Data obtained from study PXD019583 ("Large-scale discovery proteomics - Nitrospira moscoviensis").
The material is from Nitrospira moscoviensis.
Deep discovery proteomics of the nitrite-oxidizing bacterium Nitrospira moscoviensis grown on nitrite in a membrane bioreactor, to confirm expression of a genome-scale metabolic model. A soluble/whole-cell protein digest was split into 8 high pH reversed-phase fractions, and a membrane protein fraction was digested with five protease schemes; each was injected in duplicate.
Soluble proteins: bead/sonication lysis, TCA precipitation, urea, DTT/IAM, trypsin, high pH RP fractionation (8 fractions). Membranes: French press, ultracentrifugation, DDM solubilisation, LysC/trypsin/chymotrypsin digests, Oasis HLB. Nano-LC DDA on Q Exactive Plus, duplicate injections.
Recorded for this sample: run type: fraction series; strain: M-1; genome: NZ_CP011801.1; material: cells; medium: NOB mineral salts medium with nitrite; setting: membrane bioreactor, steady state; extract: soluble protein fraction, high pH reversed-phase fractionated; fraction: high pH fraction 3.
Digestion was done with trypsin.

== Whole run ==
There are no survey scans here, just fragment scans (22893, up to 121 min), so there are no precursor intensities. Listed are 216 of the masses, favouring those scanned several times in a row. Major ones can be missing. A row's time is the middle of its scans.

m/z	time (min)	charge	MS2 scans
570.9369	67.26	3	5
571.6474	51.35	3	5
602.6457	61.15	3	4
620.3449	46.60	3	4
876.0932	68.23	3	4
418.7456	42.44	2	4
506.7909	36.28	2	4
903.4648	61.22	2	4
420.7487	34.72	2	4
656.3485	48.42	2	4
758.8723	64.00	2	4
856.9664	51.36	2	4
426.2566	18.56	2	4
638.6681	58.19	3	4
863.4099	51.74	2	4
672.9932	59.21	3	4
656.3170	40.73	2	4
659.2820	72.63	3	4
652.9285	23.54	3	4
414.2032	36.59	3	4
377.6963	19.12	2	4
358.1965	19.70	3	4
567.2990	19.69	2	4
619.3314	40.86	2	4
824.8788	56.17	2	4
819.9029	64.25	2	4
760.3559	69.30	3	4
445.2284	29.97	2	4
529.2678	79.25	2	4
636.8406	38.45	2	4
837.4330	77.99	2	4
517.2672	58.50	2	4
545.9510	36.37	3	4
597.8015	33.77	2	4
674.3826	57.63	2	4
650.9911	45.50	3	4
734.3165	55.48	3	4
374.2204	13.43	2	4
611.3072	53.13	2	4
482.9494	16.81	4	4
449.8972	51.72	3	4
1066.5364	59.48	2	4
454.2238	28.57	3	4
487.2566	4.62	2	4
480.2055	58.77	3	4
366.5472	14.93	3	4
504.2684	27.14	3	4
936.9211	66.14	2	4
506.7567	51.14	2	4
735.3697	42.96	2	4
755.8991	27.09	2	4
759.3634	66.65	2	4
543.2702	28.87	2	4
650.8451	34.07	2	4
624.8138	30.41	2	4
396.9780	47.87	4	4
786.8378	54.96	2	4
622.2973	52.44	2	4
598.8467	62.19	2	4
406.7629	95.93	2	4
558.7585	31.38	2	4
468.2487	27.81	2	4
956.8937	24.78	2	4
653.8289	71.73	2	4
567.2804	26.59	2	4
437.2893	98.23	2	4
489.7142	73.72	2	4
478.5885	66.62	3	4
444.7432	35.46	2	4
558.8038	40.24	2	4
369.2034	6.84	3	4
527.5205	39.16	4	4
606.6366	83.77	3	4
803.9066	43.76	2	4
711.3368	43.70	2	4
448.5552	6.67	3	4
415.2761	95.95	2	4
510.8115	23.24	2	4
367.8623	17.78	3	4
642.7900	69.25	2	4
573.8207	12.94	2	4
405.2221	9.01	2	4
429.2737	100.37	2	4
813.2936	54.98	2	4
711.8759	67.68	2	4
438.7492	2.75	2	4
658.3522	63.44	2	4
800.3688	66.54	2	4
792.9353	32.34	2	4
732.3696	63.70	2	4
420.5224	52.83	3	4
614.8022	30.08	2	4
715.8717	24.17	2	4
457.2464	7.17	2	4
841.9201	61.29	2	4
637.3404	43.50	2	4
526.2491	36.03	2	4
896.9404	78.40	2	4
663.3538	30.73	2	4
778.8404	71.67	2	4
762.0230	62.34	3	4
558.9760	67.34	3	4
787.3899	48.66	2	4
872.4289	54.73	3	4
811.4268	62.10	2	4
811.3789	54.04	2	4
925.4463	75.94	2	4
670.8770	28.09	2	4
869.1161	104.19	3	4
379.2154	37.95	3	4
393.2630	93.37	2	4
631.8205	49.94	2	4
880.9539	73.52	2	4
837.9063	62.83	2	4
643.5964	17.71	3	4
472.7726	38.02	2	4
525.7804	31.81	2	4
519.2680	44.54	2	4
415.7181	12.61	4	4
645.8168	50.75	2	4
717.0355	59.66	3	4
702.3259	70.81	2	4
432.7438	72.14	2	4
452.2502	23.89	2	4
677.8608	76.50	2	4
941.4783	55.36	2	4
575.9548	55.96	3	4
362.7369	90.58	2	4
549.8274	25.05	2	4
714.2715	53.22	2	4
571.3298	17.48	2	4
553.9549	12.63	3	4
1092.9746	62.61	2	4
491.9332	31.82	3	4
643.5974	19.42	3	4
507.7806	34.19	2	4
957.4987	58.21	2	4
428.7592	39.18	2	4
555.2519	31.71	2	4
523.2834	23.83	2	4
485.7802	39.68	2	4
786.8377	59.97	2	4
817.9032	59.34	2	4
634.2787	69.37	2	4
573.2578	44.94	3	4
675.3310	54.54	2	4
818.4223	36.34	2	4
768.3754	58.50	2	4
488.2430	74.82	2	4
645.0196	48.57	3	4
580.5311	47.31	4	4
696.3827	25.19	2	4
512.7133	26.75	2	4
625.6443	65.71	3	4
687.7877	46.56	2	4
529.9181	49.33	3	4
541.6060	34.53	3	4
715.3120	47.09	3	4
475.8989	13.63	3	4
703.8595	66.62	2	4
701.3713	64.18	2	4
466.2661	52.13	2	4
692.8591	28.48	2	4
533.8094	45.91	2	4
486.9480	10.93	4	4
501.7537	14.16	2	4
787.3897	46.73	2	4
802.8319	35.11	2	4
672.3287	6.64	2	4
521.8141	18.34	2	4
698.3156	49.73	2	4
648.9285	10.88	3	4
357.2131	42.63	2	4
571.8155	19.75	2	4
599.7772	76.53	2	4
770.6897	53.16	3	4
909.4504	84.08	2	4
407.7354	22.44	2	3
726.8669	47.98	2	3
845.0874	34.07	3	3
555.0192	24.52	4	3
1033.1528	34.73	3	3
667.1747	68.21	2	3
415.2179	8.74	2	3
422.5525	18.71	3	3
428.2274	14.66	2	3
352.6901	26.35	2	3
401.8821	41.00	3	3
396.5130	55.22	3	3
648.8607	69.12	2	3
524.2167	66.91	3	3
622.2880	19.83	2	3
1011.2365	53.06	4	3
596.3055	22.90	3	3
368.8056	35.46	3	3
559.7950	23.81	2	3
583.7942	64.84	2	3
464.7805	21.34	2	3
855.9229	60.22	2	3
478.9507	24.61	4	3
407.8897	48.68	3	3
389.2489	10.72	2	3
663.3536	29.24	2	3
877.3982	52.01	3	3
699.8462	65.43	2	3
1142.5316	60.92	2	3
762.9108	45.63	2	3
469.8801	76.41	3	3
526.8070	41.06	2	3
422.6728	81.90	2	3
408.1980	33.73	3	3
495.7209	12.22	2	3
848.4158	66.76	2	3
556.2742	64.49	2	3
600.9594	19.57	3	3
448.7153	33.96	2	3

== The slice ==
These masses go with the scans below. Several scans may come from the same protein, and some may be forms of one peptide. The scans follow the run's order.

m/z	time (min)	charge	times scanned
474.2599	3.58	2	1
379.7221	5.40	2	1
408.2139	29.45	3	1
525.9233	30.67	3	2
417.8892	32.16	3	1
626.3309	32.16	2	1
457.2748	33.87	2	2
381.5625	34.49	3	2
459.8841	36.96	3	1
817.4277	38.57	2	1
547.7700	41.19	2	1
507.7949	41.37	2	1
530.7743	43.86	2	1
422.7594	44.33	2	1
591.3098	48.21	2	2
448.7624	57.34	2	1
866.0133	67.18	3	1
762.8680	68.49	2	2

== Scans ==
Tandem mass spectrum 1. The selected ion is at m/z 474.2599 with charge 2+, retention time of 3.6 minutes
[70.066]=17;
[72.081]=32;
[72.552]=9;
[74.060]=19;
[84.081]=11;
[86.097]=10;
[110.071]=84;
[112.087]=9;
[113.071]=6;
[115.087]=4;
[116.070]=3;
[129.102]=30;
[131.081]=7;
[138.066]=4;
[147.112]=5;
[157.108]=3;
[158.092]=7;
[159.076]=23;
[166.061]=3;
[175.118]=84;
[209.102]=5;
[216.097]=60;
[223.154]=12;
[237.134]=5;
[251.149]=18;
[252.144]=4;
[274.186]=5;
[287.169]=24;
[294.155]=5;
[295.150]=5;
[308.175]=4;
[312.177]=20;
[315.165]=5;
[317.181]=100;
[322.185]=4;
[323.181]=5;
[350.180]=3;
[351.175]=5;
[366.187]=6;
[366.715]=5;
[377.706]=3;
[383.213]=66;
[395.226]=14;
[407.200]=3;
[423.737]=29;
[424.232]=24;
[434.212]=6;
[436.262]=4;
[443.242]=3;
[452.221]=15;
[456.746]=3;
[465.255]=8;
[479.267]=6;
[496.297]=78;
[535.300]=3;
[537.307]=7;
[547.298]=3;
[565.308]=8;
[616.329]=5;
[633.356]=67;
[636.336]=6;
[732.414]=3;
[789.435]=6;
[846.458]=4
Matched peaks:
- y1 +R, 175.12
- y2 +H, 312.18
- y3 +A, 383.21
- y4 +L, 496.30
- y5 +H, 633.36
- y5^2, 317.18
- y6^2 +V, 366.72
- y7^2 +G, 395.23
- y8 +G, 846.46
- y8^2, 423.74
- b2 +TG, 159.08
- b3 +G, 216.10
- b4 +V, 315.17
- b5 +H, 452.22
- b6 +L, 565.31
- y1-H2O, 157.11
- y1-NH3, 158.09
- y2-NH3, 295.15
- y3-NH3, 366.19
- y4-NH3, 479.27
- y5-NH3, 616.33
- b5-H2O, 434.21
- b6-H2O, 547.30
- a1, 74.06
- a2, 131.08
- a4, 287.17
- precursor-H2O^2, 465.26
- AH internal, 209.10
- HL-CO internal, 223.15
- VH internal, 237.13
- HL internal, 251.15
- GVH internal, 294.16
- HLA internal, 322.19
- GGVH internal, 351.18
- V immonium, 72.08
- L/I immonium, 86.10
- H immonium, 110.07
- R-NH3 immonium, 112.09
Top candidate: TGGVHLAHR
Probability correct: 0.99
From: Bifunctional protein PyrR (pyrR, A0A0K2GFJ4)

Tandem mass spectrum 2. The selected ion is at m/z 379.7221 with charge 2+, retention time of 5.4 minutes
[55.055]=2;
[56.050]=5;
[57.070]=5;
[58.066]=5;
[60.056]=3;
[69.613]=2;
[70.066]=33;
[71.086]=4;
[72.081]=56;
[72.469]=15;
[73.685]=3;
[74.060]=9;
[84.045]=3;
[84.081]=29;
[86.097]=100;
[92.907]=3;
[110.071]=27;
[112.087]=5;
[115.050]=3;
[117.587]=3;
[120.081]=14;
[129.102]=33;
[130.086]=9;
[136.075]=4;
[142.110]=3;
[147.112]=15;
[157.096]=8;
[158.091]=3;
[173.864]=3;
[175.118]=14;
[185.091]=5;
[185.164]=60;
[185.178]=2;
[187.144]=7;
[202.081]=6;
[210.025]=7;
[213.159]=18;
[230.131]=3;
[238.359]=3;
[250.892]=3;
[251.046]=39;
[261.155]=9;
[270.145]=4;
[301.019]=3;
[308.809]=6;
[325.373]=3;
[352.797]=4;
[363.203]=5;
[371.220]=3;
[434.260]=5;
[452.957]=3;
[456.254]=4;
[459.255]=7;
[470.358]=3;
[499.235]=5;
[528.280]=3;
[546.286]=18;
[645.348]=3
Matched peaks:
- y1 +K, 147.11
- y2 +N, 261.16
- y4 +PT, 459.26
- y4^2, 230.13
- y5 +S, 546.29
- y6 +V, 645.35
- b2 +LV, 213.16
- y1-H2O, 129.10
- y1-NH3, 130.09
- y5-H2O, 528.28
- a2, 185.16
- SP-CO internal, 157.10
- SP internal, 185.09
- P immonium, 70.07
- V immonium, 72.08
- T immonium, 74.06
- K-NH3 immonium, 84.08
- L/I immonium, 86.10
Top candidate: LVSPTNK
Probability correct: 0.98
From: succinate dehydrogenase (sdhA, A0A0K2GJI6)

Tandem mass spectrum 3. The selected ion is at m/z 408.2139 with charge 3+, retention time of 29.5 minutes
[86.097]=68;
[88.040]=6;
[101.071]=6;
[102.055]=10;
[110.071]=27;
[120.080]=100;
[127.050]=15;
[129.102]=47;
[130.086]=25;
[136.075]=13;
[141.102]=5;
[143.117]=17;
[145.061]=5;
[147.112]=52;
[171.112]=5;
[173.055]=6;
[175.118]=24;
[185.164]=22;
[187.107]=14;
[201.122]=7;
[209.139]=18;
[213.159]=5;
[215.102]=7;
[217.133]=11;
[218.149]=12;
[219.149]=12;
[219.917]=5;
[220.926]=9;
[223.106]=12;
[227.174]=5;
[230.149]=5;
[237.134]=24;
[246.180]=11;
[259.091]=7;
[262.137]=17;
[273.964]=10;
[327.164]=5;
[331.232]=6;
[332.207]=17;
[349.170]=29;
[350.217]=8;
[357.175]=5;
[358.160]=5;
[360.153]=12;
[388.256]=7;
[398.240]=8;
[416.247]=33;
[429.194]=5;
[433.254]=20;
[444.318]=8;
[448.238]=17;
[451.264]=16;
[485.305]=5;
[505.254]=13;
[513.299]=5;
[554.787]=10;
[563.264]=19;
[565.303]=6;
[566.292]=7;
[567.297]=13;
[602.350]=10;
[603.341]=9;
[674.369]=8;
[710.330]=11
Matched peaks:
- y1 +K, 147.11
- y2 +D, 262.14
- y3 +S, 349.17
- y4 +V, 448.24
- y5 +D, 563.26
- y6 +F, 710.33
- b2 +KT, 230.15
- b4 +SV, 416.25
- b5 +P, 513.30
- y1-H2O, 129.10
- y1-NH3, 130.09
- b4-H2O, 398.24
- a4, 388.26
- a5, 485.31
- PFD internal, 360.15
- D immonium, 88.04
- F immonium, 120.08
Top candidate: KTSVPFDVSDK
Probability correct: 0.99
From: Bifunctional protein PyrR (pyrR, A0A0K2GFJ4)

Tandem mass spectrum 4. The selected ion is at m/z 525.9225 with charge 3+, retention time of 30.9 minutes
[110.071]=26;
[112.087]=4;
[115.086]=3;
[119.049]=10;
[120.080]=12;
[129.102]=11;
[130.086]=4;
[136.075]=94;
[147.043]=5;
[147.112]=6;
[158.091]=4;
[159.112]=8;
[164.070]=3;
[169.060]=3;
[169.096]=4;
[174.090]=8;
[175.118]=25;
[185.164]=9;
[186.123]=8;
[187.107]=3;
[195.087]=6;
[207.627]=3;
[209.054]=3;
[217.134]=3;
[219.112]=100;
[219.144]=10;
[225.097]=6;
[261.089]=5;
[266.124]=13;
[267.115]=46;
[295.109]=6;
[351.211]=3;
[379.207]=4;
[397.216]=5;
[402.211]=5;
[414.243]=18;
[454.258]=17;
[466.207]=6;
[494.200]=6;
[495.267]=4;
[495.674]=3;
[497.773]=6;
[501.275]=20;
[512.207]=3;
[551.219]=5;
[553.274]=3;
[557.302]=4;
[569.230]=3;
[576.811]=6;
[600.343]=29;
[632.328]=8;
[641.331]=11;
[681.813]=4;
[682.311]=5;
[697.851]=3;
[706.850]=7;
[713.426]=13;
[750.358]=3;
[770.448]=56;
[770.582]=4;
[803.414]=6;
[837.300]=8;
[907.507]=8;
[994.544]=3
Matched peaks:
- y1 +R, 175.12
- y4 +PAA, 414.24
- y4^2, 207.63
- y5 +S, 501.28
- y6 +V, 600.34
- y7 +I, 713.43
- y8 +G, 770.45
- y9 +H, 907.51
- y9^2, 454.26
- y10 +S, 994.54
- y10^2, 497.77
- y12^2 +GT, 576.81
- y13^2 +E, 641.33
- y14^2 +M, 706.85
- b2 +YM, 295.11
- y1-NH3, 158.09
- y4-NH3, 397.22
- y13-H2O^2, 632.33
- y14-H2O^2, 697.85
- a2, 267.12
- VS-CO internal, 159.11
- PA internal, 169.10
- VS internal, 187.11
- HG internal, 195.09
- SH internal, 225.10
- ME internal, 261.09
- H immonium, 110.07
- R-NH3 immonium, 112.09
- Y immonium, 136.08
Top candidate: YMEGTSHGIVSPAAR
Probability correct: 0.99
From: Glycosyl transferase family 2 (NITMOv2_3513, A0A0K2GG31)

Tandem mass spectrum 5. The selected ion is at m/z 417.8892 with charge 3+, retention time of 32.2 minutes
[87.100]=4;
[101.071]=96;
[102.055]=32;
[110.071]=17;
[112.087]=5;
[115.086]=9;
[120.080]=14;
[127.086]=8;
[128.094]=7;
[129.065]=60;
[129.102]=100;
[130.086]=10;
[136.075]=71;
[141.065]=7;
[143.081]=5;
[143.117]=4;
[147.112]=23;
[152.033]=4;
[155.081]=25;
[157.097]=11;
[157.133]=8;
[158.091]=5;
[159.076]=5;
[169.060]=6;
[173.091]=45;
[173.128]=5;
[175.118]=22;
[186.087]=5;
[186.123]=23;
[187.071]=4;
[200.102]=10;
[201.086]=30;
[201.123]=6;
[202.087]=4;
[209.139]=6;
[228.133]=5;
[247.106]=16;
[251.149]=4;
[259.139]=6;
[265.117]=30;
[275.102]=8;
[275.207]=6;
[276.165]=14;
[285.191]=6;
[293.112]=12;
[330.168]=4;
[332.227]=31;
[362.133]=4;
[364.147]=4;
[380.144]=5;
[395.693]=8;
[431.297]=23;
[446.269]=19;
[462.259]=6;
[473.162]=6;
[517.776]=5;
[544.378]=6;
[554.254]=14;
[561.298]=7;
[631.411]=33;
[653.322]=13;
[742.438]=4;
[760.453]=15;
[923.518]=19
Matched peaks:
- y1 +K, 147.11
- y2 +K, 275.21
- y3 +G, 332.23
- y4 +V, 431.30
- y5 +L, 544.38
- y6 +S, 631.41
- y7 +E, 760.45
- y8 +Y, 923.52
- y8^2, 462.26
- b2 +GA, 129.07
- b3 +A, 200.10
- y1-H2O, 129.10
- y1-NH3, 130.09
- y7-H2O, 742.44
- y9-H2O^2, 517.78
- a2, 101.07
- AA-CO internal, 115.09
- AA internal, 143.08
- VG internal, 157.10
- AE-CO internal, 173.09
- SL-CO internal, 173.13
- GK internal, 186.12
- AE internal, 201.09
- SL internal, 201.12
- EY-CO internal, 265.12
- EY-H2O internal, 275.10
- VGK internal, 285.19
- EY internal, 293.11
- YES-H2O internal, 362.13
- AEY internal, 364.15
- YES internal, 380.14
- E immonium, 102.06
- Y immonium, 136.08
- AE internal M+1, 202.09
Top candidate: GAAEYESLVGKK
Probability correct: 0.99
From: Uncharacterized protein (NITMOv2_3298, A0A0K2GFG2)

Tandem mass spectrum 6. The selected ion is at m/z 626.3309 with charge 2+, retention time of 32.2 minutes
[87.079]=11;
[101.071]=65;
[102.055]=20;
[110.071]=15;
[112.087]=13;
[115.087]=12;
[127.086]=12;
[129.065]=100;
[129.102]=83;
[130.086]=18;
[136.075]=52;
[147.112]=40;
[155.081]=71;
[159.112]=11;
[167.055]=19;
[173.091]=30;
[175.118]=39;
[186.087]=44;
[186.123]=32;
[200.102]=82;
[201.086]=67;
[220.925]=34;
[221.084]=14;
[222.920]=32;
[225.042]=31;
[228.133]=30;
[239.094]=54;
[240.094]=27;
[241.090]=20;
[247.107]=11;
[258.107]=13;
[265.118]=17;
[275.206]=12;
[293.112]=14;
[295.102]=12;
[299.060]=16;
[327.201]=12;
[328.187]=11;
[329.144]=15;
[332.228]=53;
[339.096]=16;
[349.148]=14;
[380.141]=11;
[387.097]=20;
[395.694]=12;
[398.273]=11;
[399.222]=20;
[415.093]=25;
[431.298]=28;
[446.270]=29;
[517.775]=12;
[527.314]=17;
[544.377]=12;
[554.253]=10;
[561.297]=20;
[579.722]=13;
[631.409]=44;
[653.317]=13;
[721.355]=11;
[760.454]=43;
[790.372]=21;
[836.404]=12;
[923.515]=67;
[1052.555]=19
Same neutral mass as scan 5, in a different charge state and at about the same time. Recurring here: that scan's y1, y2, y3, y4, y5, y6, y7 and y8.
Matched peaks:
- y1 +K, 147.11
- y2 +K, 275.21
- y3 +G, 332.23
- y4 +V, 431.30
- y5 +L, 544.38
- y6 +S, 631.41
- y7 +E, 760.45
- y8 +Y, 923.52
- y9 +E, 1052.56
- b2 +GA, 129.07
- b3 +A, 200.10
- b4 +E, 329.14
- y1-H2O, 129.10
- y1-NH3, 130.09
- y9-H2O^2, 517.78
- a2, 101.07
- YES internal, 380.14
- LVGK internal, 398.27
- E immonium, 102.06
- Y immonium, 136.08
Top candidate: GAAEYESLVGKK
Probability correct: 0.99
From: Uncharacterized protein (NITMOv2_3298, A0A0K2GFG2)

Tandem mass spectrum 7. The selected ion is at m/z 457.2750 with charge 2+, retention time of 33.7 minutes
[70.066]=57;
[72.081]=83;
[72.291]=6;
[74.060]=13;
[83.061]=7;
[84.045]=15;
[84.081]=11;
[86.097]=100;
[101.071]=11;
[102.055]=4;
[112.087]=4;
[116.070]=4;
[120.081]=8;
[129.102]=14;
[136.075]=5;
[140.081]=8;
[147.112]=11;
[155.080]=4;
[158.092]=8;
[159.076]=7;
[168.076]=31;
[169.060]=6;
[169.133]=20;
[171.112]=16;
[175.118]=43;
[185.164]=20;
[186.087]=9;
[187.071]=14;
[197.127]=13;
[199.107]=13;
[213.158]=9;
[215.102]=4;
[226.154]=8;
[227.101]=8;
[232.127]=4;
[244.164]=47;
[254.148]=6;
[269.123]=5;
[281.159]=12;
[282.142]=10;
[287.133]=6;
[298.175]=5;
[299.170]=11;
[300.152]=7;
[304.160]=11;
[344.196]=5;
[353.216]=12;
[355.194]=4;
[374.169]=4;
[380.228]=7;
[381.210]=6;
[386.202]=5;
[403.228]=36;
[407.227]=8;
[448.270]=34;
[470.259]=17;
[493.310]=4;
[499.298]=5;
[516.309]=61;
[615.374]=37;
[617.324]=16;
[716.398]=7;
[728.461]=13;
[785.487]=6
Matched peaks:
- y1 +R, 175.12
- y2 +E, 304.16
- y3 +V, 403.23
- y4 +I, 516.31
- y5 +V, 615.37
- y6 +L, 728.46
- y7 +G, 785.49
- b2 +QG, 186.09
- b3 +L, 299.17
- y2-NH3, 287.13
- y3-NH3, 386.20
- b2-H2O, 168.08
- b2-NH3, 169.06
- b3-H2O, 281.16
- b3-NH3, 282.14
- b4-H2O, 380.23
- b4-NH3, 381.21
- b5-H2O, 493.31
- a1, 101.07
- a2, 158.09
- precursor-H2O^2, 448.27
- GL internal, 171.11
- LV-CO internal, 185.16
- LV internal, 213.16
- V immonium, 72.08
- E-H2O immonium, 84.05
- L/I immonium, 86.10
- E immonium, 102.06
- R-NH3 immonium, 112.09
Top candidate: QGLVIVER
Probability correct: 0.99
From: AsmA domain-containing protein (NITMOv2_0201, A0A0K2G6P0)

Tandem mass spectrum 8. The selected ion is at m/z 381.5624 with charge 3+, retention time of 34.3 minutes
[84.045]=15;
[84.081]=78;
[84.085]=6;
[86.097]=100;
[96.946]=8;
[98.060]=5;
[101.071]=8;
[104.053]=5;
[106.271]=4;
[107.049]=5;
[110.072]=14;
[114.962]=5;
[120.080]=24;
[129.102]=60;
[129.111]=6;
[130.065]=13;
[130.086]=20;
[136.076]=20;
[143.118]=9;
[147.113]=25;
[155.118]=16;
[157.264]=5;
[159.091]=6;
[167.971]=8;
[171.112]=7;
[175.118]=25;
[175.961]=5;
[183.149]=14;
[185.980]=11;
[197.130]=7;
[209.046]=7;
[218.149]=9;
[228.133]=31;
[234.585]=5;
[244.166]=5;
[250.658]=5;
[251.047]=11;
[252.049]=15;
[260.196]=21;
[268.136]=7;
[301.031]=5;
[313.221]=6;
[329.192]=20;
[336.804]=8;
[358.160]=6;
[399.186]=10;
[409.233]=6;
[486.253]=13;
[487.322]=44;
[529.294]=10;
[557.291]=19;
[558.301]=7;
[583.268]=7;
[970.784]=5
Matched peaks:
- y1 +K, 147.11
- y2 +L, 260.20
- y5 +GGL, 487.32
- y5^2, 244.17
- b4, 486.25
- b5 +A, 557.29
- y1-H2O, 129.10
- y1-NH3, 130.09
- a5, 529.29
- AVG internal, 228.13
- VEE internal, 358.16
- E-H2O immonium, 84.05
- K-NH3 immonium, 84.08
- L/I immonium, 86.10
Top candidate: KVEEAVGGLLK
Probability correct: 0.99
From: AsmA domain-containing protein (NITMOv2_0201, A0A0K2G6P0)

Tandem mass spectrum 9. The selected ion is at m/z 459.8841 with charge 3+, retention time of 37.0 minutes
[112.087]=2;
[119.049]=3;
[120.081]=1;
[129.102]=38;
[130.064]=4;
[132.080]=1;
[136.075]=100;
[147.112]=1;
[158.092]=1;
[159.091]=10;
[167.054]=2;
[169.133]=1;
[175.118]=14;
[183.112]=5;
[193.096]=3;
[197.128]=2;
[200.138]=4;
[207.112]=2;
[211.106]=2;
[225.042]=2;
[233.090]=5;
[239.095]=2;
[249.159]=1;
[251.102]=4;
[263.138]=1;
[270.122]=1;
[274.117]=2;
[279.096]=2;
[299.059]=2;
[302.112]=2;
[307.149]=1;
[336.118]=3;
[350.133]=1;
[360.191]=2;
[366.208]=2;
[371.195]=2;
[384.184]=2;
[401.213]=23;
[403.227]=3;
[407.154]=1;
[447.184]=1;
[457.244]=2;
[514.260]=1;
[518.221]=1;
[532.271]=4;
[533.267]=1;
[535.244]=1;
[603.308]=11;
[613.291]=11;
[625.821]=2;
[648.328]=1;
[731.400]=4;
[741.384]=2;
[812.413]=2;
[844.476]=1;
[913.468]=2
Matched peaks:
- y1 +R, 175.12
- y3 +PE, 401.21
- y5 +PD, 613.29
- y5^2, 307.15
- y6 +K, 741.38
- y6^2, 371.20
- y8 +TA, 913.47
- b2 +YD, 279.10
- y1-NH3, 158.09
- y3-NH3, 384.18
- a2, 251.10
- AK internal, 200.14
- DW-CO internal, 274.12
- DW internal, 302.11
- R-NH3 immonium, 112.09
- Y immonium, 136.08
- W immonium, 159.09
Top candidate: YDWTAKPDPER
Probability correct: 0.99
From: 2-aminoethylphosphonate--pyruvate transaminase (phnW, A0A0K2G858)

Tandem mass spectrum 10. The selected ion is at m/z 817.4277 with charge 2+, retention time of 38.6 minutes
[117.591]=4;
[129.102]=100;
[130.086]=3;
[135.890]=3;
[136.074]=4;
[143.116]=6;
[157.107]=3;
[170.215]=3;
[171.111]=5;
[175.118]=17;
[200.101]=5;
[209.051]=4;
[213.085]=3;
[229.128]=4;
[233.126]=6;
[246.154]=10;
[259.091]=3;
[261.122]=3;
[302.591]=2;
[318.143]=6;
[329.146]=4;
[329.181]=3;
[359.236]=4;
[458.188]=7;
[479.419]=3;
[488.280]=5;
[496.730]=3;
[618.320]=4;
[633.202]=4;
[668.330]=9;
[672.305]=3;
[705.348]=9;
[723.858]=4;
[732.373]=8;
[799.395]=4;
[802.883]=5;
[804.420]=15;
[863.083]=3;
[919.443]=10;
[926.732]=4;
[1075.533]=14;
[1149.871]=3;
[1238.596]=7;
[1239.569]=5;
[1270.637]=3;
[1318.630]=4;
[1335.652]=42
Matched peaks: no ion series assigned
Top candidate: no peptide assigned

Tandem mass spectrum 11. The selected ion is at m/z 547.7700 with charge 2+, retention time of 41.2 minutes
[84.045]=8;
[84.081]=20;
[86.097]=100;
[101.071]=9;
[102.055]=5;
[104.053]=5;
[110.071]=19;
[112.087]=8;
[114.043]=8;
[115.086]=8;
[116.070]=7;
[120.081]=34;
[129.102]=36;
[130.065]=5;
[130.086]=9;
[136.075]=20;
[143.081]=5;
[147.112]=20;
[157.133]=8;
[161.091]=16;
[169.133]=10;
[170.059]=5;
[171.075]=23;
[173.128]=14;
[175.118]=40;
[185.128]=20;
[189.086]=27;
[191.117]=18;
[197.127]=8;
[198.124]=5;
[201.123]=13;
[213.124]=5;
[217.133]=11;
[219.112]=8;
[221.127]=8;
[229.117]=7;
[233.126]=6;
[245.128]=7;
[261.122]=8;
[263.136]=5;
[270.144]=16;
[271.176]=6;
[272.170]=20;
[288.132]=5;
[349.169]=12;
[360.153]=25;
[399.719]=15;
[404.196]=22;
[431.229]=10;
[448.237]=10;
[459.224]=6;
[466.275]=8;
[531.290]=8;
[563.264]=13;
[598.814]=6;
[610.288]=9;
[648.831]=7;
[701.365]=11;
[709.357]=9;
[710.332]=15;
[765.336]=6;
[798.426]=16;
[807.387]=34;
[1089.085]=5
Compared with scan 3, the neutral mass is about 128.09 Da lighter. The peaks in common include that scan's y1, y3, y4, y5 and y6.
Matched peaks:
- y1 +K, 147.11
- y3 +SD, 349.17
- y4 +V, 448.24
- y5 +D, 563.26
- y6 +F, 710.33
- y7 +P, 807.39
- y7^2, 404.20
- b2 +TS, 189.09
- y1-H2O, 129.10
- y1-NH3, 130.09
- b2-H2O, 171.08
- b3-H2O, 270.14
- a2, 161.09
- PFD internal, 360.15
- SVPF internal, 431.23
- VPFD internal, 459.22
- K-NH3 immonium, 84.08
- F immonium, 120.08
Top candidate: TSVPFDVSDK
Probability correct: 0.99
From: Bifunctional protein PyrR (pyrR, A0A0K2GFJ4)

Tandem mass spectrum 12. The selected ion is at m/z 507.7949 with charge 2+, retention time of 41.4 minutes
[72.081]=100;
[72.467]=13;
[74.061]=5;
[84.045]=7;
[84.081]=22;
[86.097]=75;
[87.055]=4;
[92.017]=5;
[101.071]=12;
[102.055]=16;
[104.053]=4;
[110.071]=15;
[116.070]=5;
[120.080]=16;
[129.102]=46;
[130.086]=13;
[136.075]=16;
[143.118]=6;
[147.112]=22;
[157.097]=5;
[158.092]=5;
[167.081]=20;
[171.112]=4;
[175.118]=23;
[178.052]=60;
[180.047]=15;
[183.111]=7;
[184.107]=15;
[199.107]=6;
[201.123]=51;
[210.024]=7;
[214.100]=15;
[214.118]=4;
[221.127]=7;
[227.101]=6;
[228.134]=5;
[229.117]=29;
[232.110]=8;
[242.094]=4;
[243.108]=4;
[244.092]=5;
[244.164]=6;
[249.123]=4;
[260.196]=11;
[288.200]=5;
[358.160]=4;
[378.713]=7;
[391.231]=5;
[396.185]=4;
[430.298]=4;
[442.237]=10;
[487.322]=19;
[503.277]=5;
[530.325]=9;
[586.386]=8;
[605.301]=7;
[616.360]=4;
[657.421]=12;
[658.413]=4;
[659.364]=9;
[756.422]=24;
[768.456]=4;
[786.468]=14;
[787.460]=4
Against scan 8, the neutral mass is about 128.09 Da lighter. The peaks in common include scan 8's y1, y2, y5 and y5^2. Moved by the same mass: scan 8's b4 to 358.16 (b3 here).
Matched peaks:
- y1 +K, 147.11
- y2 +L, 260.20
- y4 +GL, 430.30
- y5 +G, 487.32
- y5^2, 244.16
- y6 +V, 586.39
- y7 +A, 657.42
- y8 +E, 786.47
- b2 +VE, 229.12
- b3 +E, 358.16
- y1-H2O, 129.10
- y1-NH3, 130.09
- y8-H2O, 768.46
- a2, 201.12
- AV-CO internal, 143.12
- VG internal, 157.10
- AV internal, 171.11
- VGG internal, 214.12
- AVG internal, 228.13
- V immonium, 72.08
- E-H2O immonium, 84.05
- K-NH3 immonium, 84.08
- L/I immonium, 86.10
- E immonium, 102.06
Top candidate: VEEAVGGLLK
Probability correct: 0.99
From: AsmA domain-containing protein (NITMOv2_0201, A0A0K2G6P0)

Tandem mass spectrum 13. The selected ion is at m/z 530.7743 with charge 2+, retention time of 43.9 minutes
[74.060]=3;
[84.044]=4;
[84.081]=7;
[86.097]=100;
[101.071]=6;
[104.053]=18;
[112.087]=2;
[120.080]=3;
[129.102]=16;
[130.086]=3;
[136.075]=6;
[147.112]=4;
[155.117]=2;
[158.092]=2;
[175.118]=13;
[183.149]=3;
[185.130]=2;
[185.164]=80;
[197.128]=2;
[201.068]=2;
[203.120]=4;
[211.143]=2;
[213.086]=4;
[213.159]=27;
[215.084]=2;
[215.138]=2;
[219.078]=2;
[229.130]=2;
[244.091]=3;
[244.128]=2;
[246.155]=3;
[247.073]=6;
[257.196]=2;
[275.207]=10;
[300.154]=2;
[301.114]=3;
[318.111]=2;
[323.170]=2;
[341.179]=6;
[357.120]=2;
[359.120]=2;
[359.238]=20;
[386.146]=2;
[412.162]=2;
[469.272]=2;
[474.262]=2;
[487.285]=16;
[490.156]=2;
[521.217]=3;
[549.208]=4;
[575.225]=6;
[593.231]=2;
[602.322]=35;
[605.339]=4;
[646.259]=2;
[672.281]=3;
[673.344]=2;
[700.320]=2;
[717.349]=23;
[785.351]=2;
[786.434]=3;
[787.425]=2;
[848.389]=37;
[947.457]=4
Matched peaks:
- y1 +R, 175.12
- y2 +A, 246.16
- y3 +I, 359.24
- y4 +D, 474.26
- y6 +AG, 602.32
- y7 +D, 717.35
- y8 +M, 848.39
- y9 +V, 947.46
- b2 +LV, 213.16
- y1-NH3, 158.09
- y2-NH3, 229.13
- y7-NH3, 700.32
- a2, 185.16
- MD-CO internal, 219.08
- DAG internal, 244.09
- MD internal, 247.07
- DIA internal, 300.15
- MDA internal, 318.11
- DAGD internal, 359.12
- L/I immonium, 86.10
- M immonium, 104.05
- R-NH3 immonium, 112.09
Top candidate: LVMDAGDIAR
Probability correct: 0.99
From: Bifunctional protein PyrR (pyrR, A0A0K2GFJ4)

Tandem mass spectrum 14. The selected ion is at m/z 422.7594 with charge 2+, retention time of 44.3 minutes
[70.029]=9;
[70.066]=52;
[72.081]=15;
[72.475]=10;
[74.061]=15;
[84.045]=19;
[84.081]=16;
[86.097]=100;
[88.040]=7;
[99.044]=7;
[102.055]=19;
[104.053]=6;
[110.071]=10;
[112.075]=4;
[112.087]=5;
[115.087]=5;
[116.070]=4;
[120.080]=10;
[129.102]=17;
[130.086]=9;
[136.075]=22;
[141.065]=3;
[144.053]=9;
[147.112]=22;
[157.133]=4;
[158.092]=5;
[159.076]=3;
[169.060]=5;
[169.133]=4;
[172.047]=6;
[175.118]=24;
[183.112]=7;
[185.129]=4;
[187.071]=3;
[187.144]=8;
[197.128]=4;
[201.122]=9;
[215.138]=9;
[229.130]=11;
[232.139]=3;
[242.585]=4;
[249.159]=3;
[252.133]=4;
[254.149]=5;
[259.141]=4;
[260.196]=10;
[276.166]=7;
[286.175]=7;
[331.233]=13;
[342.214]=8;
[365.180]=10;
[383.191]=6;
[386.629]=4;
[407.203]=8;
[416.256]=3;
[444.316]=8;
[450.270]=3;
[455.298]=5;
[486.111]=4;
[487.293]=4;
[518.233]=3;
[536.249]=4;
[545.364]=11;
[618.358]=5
Matched peaks:
- y1 +K, 147.11
- y2 +L, 260.20
- y3 +A, 331.23
- y4 +L, 444.32
- y5 +T, 545.36
- b2 +EG, 187.07
- y1-H2O, 129.10
- y1-NH3, 130.09
- b2-H2O, 169.06
- b4-H2O, 383.19
- a1, 102.06
- a2, 159.08
- TLA internal, 286.18
- T immonium, 74.06
- E-H2O immonium, 84.05
- K-NH3 immonium, 84.08
- L/I immonium, 86.10
Top candidate: EGLTLALK
Probability correct: 0.99
From: succinate dehydrogenase (sdhA, A0A0K2GJI6)

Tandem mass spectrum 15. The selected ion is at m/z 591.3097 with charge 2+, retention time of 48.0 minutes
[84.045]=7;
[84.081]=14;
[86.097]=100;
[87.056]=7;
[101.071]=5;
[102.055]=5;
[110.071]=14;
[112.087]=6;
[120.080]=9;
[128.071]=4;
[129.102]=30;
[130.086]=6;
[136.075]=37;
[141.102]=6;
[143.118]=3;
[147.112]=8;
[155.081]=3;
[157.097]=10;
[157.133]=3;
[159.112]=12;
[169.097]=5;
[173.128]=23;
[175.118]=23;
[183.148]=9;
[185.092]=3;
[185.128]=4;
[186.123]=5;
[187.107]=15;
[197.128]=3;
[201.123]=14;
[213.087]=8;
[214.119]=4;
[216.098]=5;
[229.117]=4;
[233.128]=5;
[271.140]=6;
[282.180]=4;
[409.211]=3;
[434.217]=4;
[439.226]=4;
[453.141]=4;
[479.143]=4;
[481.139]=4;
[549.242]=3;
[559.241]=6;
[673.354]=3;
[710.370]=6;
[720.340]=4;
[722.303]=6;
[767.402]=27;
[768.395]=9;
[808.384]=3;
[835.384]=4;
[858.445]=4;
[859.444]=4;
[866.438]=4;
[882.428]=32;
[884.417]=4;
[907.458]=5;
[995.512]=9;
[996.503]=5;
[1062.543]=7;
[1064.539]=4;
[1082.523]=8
Matched peaks:
- y1 +R, 175.12
- y3 +TY, 439.23
- y7, 767.40
- y8 +D, 882.43
- y9 +I, 995.51
- b2 +VS, 187.11
- y10-H2O, 1064.54
- b2-H2O, 169.10
- b3-H2O, 282.18
- a2, 159.11
- SI-CO internal, 173.13
- SI internal, 201.12
- GGT internal, 216.10
- ID internal, 229.12
- L/I immonium, 86.10
- R-NH3 immonium, 112.09
- Y immonium, 136.08
Top candidate: VSIDGGTLTYR
Probability correct: 0.99
From: AsmA domain-containing protein (NITMOv2_0201, A0A0K2G6P0)

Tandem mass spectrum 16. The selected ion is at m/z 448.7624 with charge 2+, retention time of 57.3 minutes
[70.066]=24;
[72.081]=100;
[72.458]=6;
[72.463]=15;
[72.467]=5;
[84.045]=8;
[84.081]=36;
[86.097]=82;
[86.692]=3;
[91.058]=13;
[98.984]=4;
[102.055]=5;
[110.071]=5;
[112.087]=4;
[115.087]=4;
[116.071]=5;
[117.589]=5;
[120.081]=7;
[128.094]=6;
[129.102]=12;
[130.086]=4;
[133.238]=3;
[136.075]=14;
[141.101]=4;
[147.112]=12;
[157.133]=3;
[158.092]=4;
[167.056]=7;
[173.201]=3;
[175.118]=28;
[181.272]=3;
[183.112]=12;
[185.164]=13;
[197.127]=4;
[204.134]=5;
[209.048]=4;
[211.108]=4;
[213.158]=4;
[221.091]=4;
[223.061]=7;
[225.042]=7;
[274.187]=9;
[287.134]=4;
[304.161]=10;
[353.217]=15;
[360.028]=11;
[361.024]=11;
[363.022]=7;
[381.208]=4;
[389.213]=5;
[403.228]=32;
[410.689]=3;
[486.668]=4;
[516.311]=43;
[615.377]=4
Relative to scan 7, the neutral mass is about 17.03 Da lighter. Recurring here: scan 7's y1, y2, y3, y4 and y5.
Matched peaks:
- y1 +R, 175.12
- y2 +E, 304.16
- y3 +V, 403.23
- y4 +I, 516.31
- y5 +V, 615.38
- b4, 381.21
- y1-NH3, 158.09
- y2-NH3, 287.13
- a1, 84.05
- a4, 353.22
- LV-CO internal, 185.16
- LV internal, 213.16
- V immonium, 72.08
- L/I immonium, 86.10
- E immonium, 102.06
- R-NH3 immonium, 112.09
Top candidate: [Gln->pyro-Glu]-QGLVIVER
Probability correct: 0.99
From: AsmA domain-containing protein (NITMOv2_0201, A0A0K2G6P0)

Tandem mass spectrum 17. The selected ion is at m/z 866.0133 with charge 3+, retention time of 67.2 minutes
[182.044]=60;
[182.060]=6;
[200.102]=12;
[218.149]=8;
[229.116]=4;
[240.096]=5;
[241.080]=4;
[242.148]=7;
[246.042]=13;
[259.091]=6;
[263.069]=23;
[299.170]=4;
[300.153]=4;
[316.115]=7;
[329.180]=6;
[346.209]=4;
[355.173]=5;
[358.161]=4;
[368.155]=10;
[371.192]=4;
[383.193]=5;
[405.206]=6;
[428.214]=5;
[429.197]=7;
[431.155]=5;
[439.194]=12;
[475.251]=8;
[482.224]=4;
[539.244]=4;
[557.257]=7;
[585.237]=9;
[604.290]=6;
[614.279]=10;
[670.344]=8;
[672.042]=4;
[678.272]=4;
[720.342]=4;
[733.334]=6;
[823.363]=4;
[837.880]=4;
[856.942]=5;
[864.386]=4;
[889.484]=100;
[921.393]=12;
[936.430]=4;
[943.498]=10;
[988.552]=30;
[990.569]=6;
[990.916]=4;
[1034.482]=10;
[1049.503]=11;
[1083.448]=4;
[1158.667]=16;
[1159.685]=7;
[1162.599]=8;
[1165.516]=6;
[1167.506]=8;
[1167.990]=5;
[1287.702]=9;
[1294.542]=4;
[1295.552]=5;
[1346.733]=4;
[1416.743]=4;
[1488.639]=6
Matched peaks:
- y2 +AK, 218.15
- y3 +Q, 346.21
- y4 +E, 475.25
- y5 +E, 604.29
- y6 +E, 733.33
- y7 +M, 864.39
- y8 +G, 921.39
- y9 +L, 1034.48
- y10 +M, 1165.52
- y11 +E, 1294.54
- y13 +GH, 1488.64
- y18^2, 1083.45
- y20^2 +PA, 1167.51
- b2 +DM[Oxidation], 263.07
- b4 +PA, 431.16
- y3-NH3, 329.18
- y6-H2O^2, 358.16
- PAW internal, 355.17
- y11 M+1, 1295.55
Top candidate: DM[Oxidation]PAWC[Carbamidomethyl]ETTGHEMLGMEEEQAK
Probability correct: 0.99
From: Putative Sulfurtransferase TusA (NITMOv2_4517, A0A0K2GIX5)

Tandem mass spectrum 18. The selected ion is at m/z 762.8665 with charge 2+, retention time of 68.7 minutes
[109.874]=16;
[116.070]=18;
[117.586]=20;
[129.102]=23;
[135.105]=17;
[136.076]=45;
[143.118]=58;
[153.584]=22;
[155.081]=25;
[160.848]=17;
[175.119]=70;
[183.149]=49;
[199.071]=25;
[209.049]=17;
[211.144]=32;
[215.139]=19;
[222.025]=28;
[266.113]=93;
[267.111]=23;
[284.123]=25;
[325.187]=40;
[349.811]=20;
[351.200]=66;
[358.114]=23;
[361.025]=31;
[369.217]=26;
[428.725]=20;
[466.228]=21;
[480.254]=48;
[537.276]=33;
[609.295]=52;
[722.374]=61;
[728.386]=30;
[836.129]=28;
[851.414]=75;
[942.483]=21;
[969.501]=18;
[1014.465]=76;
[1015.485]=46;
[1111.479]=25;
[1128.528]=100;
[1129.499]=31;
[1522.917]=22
Matched peaks:
- y1 +R, 175.12
- y4 +AYA, 480.25
- y5 +E, 609.30
- y6 +L, 722.37
- y7 +E, 851.41
- y9 +NY, 1128.53
- b3 +EGP, 284.12
- b3-H2O, 266.11
- PLN internal, 325.19
- Y immonium, 136.08
Top candidate: EGPLNYELEAYAR
Probability correct: 0.99
From: Glycosyl transferase family 2 (NITMOv2_3513, A0A0K2GG31)

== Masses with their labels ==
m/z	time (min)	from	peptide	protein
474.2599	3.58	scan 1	TGGVHLAHR	pyrR
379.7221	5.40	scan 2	LVSPTNK	sdhA
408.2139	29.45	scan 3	KTSVPFDVSDK	pyrR
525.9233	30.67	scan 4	YMEGTSHGIVSPAAR	Glycosyl transferase family 2 (A0A0K2GG31)
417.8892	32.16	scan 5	GAAEYESLVGKK	Uncharacterized protein (A0A0K2GFG2)
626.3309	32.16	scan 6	GAAEYESLVGKK	Uncharacterized protein (A0A0K2GFG2)
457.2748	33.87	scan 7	QGLVIVER	AsmA domain-containing protein (A0A0K2G6P0)
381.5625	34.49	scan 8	KVEEAVGGLLK	AsmA domain-containing protein (A0A0K2G6P0)
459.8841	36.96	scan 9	YDWTAKPDPER	phnW
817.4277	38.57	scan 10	unassigned	-
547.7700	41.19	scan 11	TSVPFDVSDK	pyrR
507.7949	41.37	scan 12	VEEAVGGLLK	AsmA domain-containing protein (A0A0K2G6P0)
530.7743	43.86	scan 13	LVMDAGDIAR	pyrR
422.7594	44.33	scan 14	EGLTLALK	sdhA
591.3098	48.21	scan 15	VSIDGGTLTYR	AsmA domain-containing protein (A0A0K2G6P0)
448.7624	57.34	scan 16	[Gln->pyro-Glu]-QGLVIVER	AsmA domain-containing protein (A0A0K2G6P0)
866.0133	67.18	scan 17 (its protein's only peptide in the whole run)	DM[Oxidation]PAWC[Carbamidomethyl]ETTGHEMLGMEEEQAK	Putative Sulfurtransferase TusA (A0A0K2GIX5) (rests on one peptide)
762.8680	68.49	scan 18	EGPLNYELEAYAR	Glycosyl transferase family 2 (A0A0K2GG31)

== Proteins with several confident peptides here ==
- Scans 1, 3, 11 and 13: 4 peptides of Bifunctional protein PyrR (pyrR, A0A0K2GFJ4). These scans cover residues 14-23, 49-57 and 95-105 of its 186 residues.
- Scans 2 and 14: 2 peptides of succinate dehydrogenase (sdhA, A0A0K2GJI6). These scans cover residues 25-31 and 520-527 of its 636 residues.
- Scans 4 and 18: 2 peptides of Glycosyl transferase family 2 (NITMOv2_3513, A0A0K2GG31). These scans cover residues 105-132 of its 267 residues.
- Scans 7, 8, 12, 15 and 16: 4 peptides of AsmA domain-containing protein (NITMOv2_0201, A0A0K2G6P0). These scans cover residues 160-170, 423-430 and 517-527 of its 549 residues.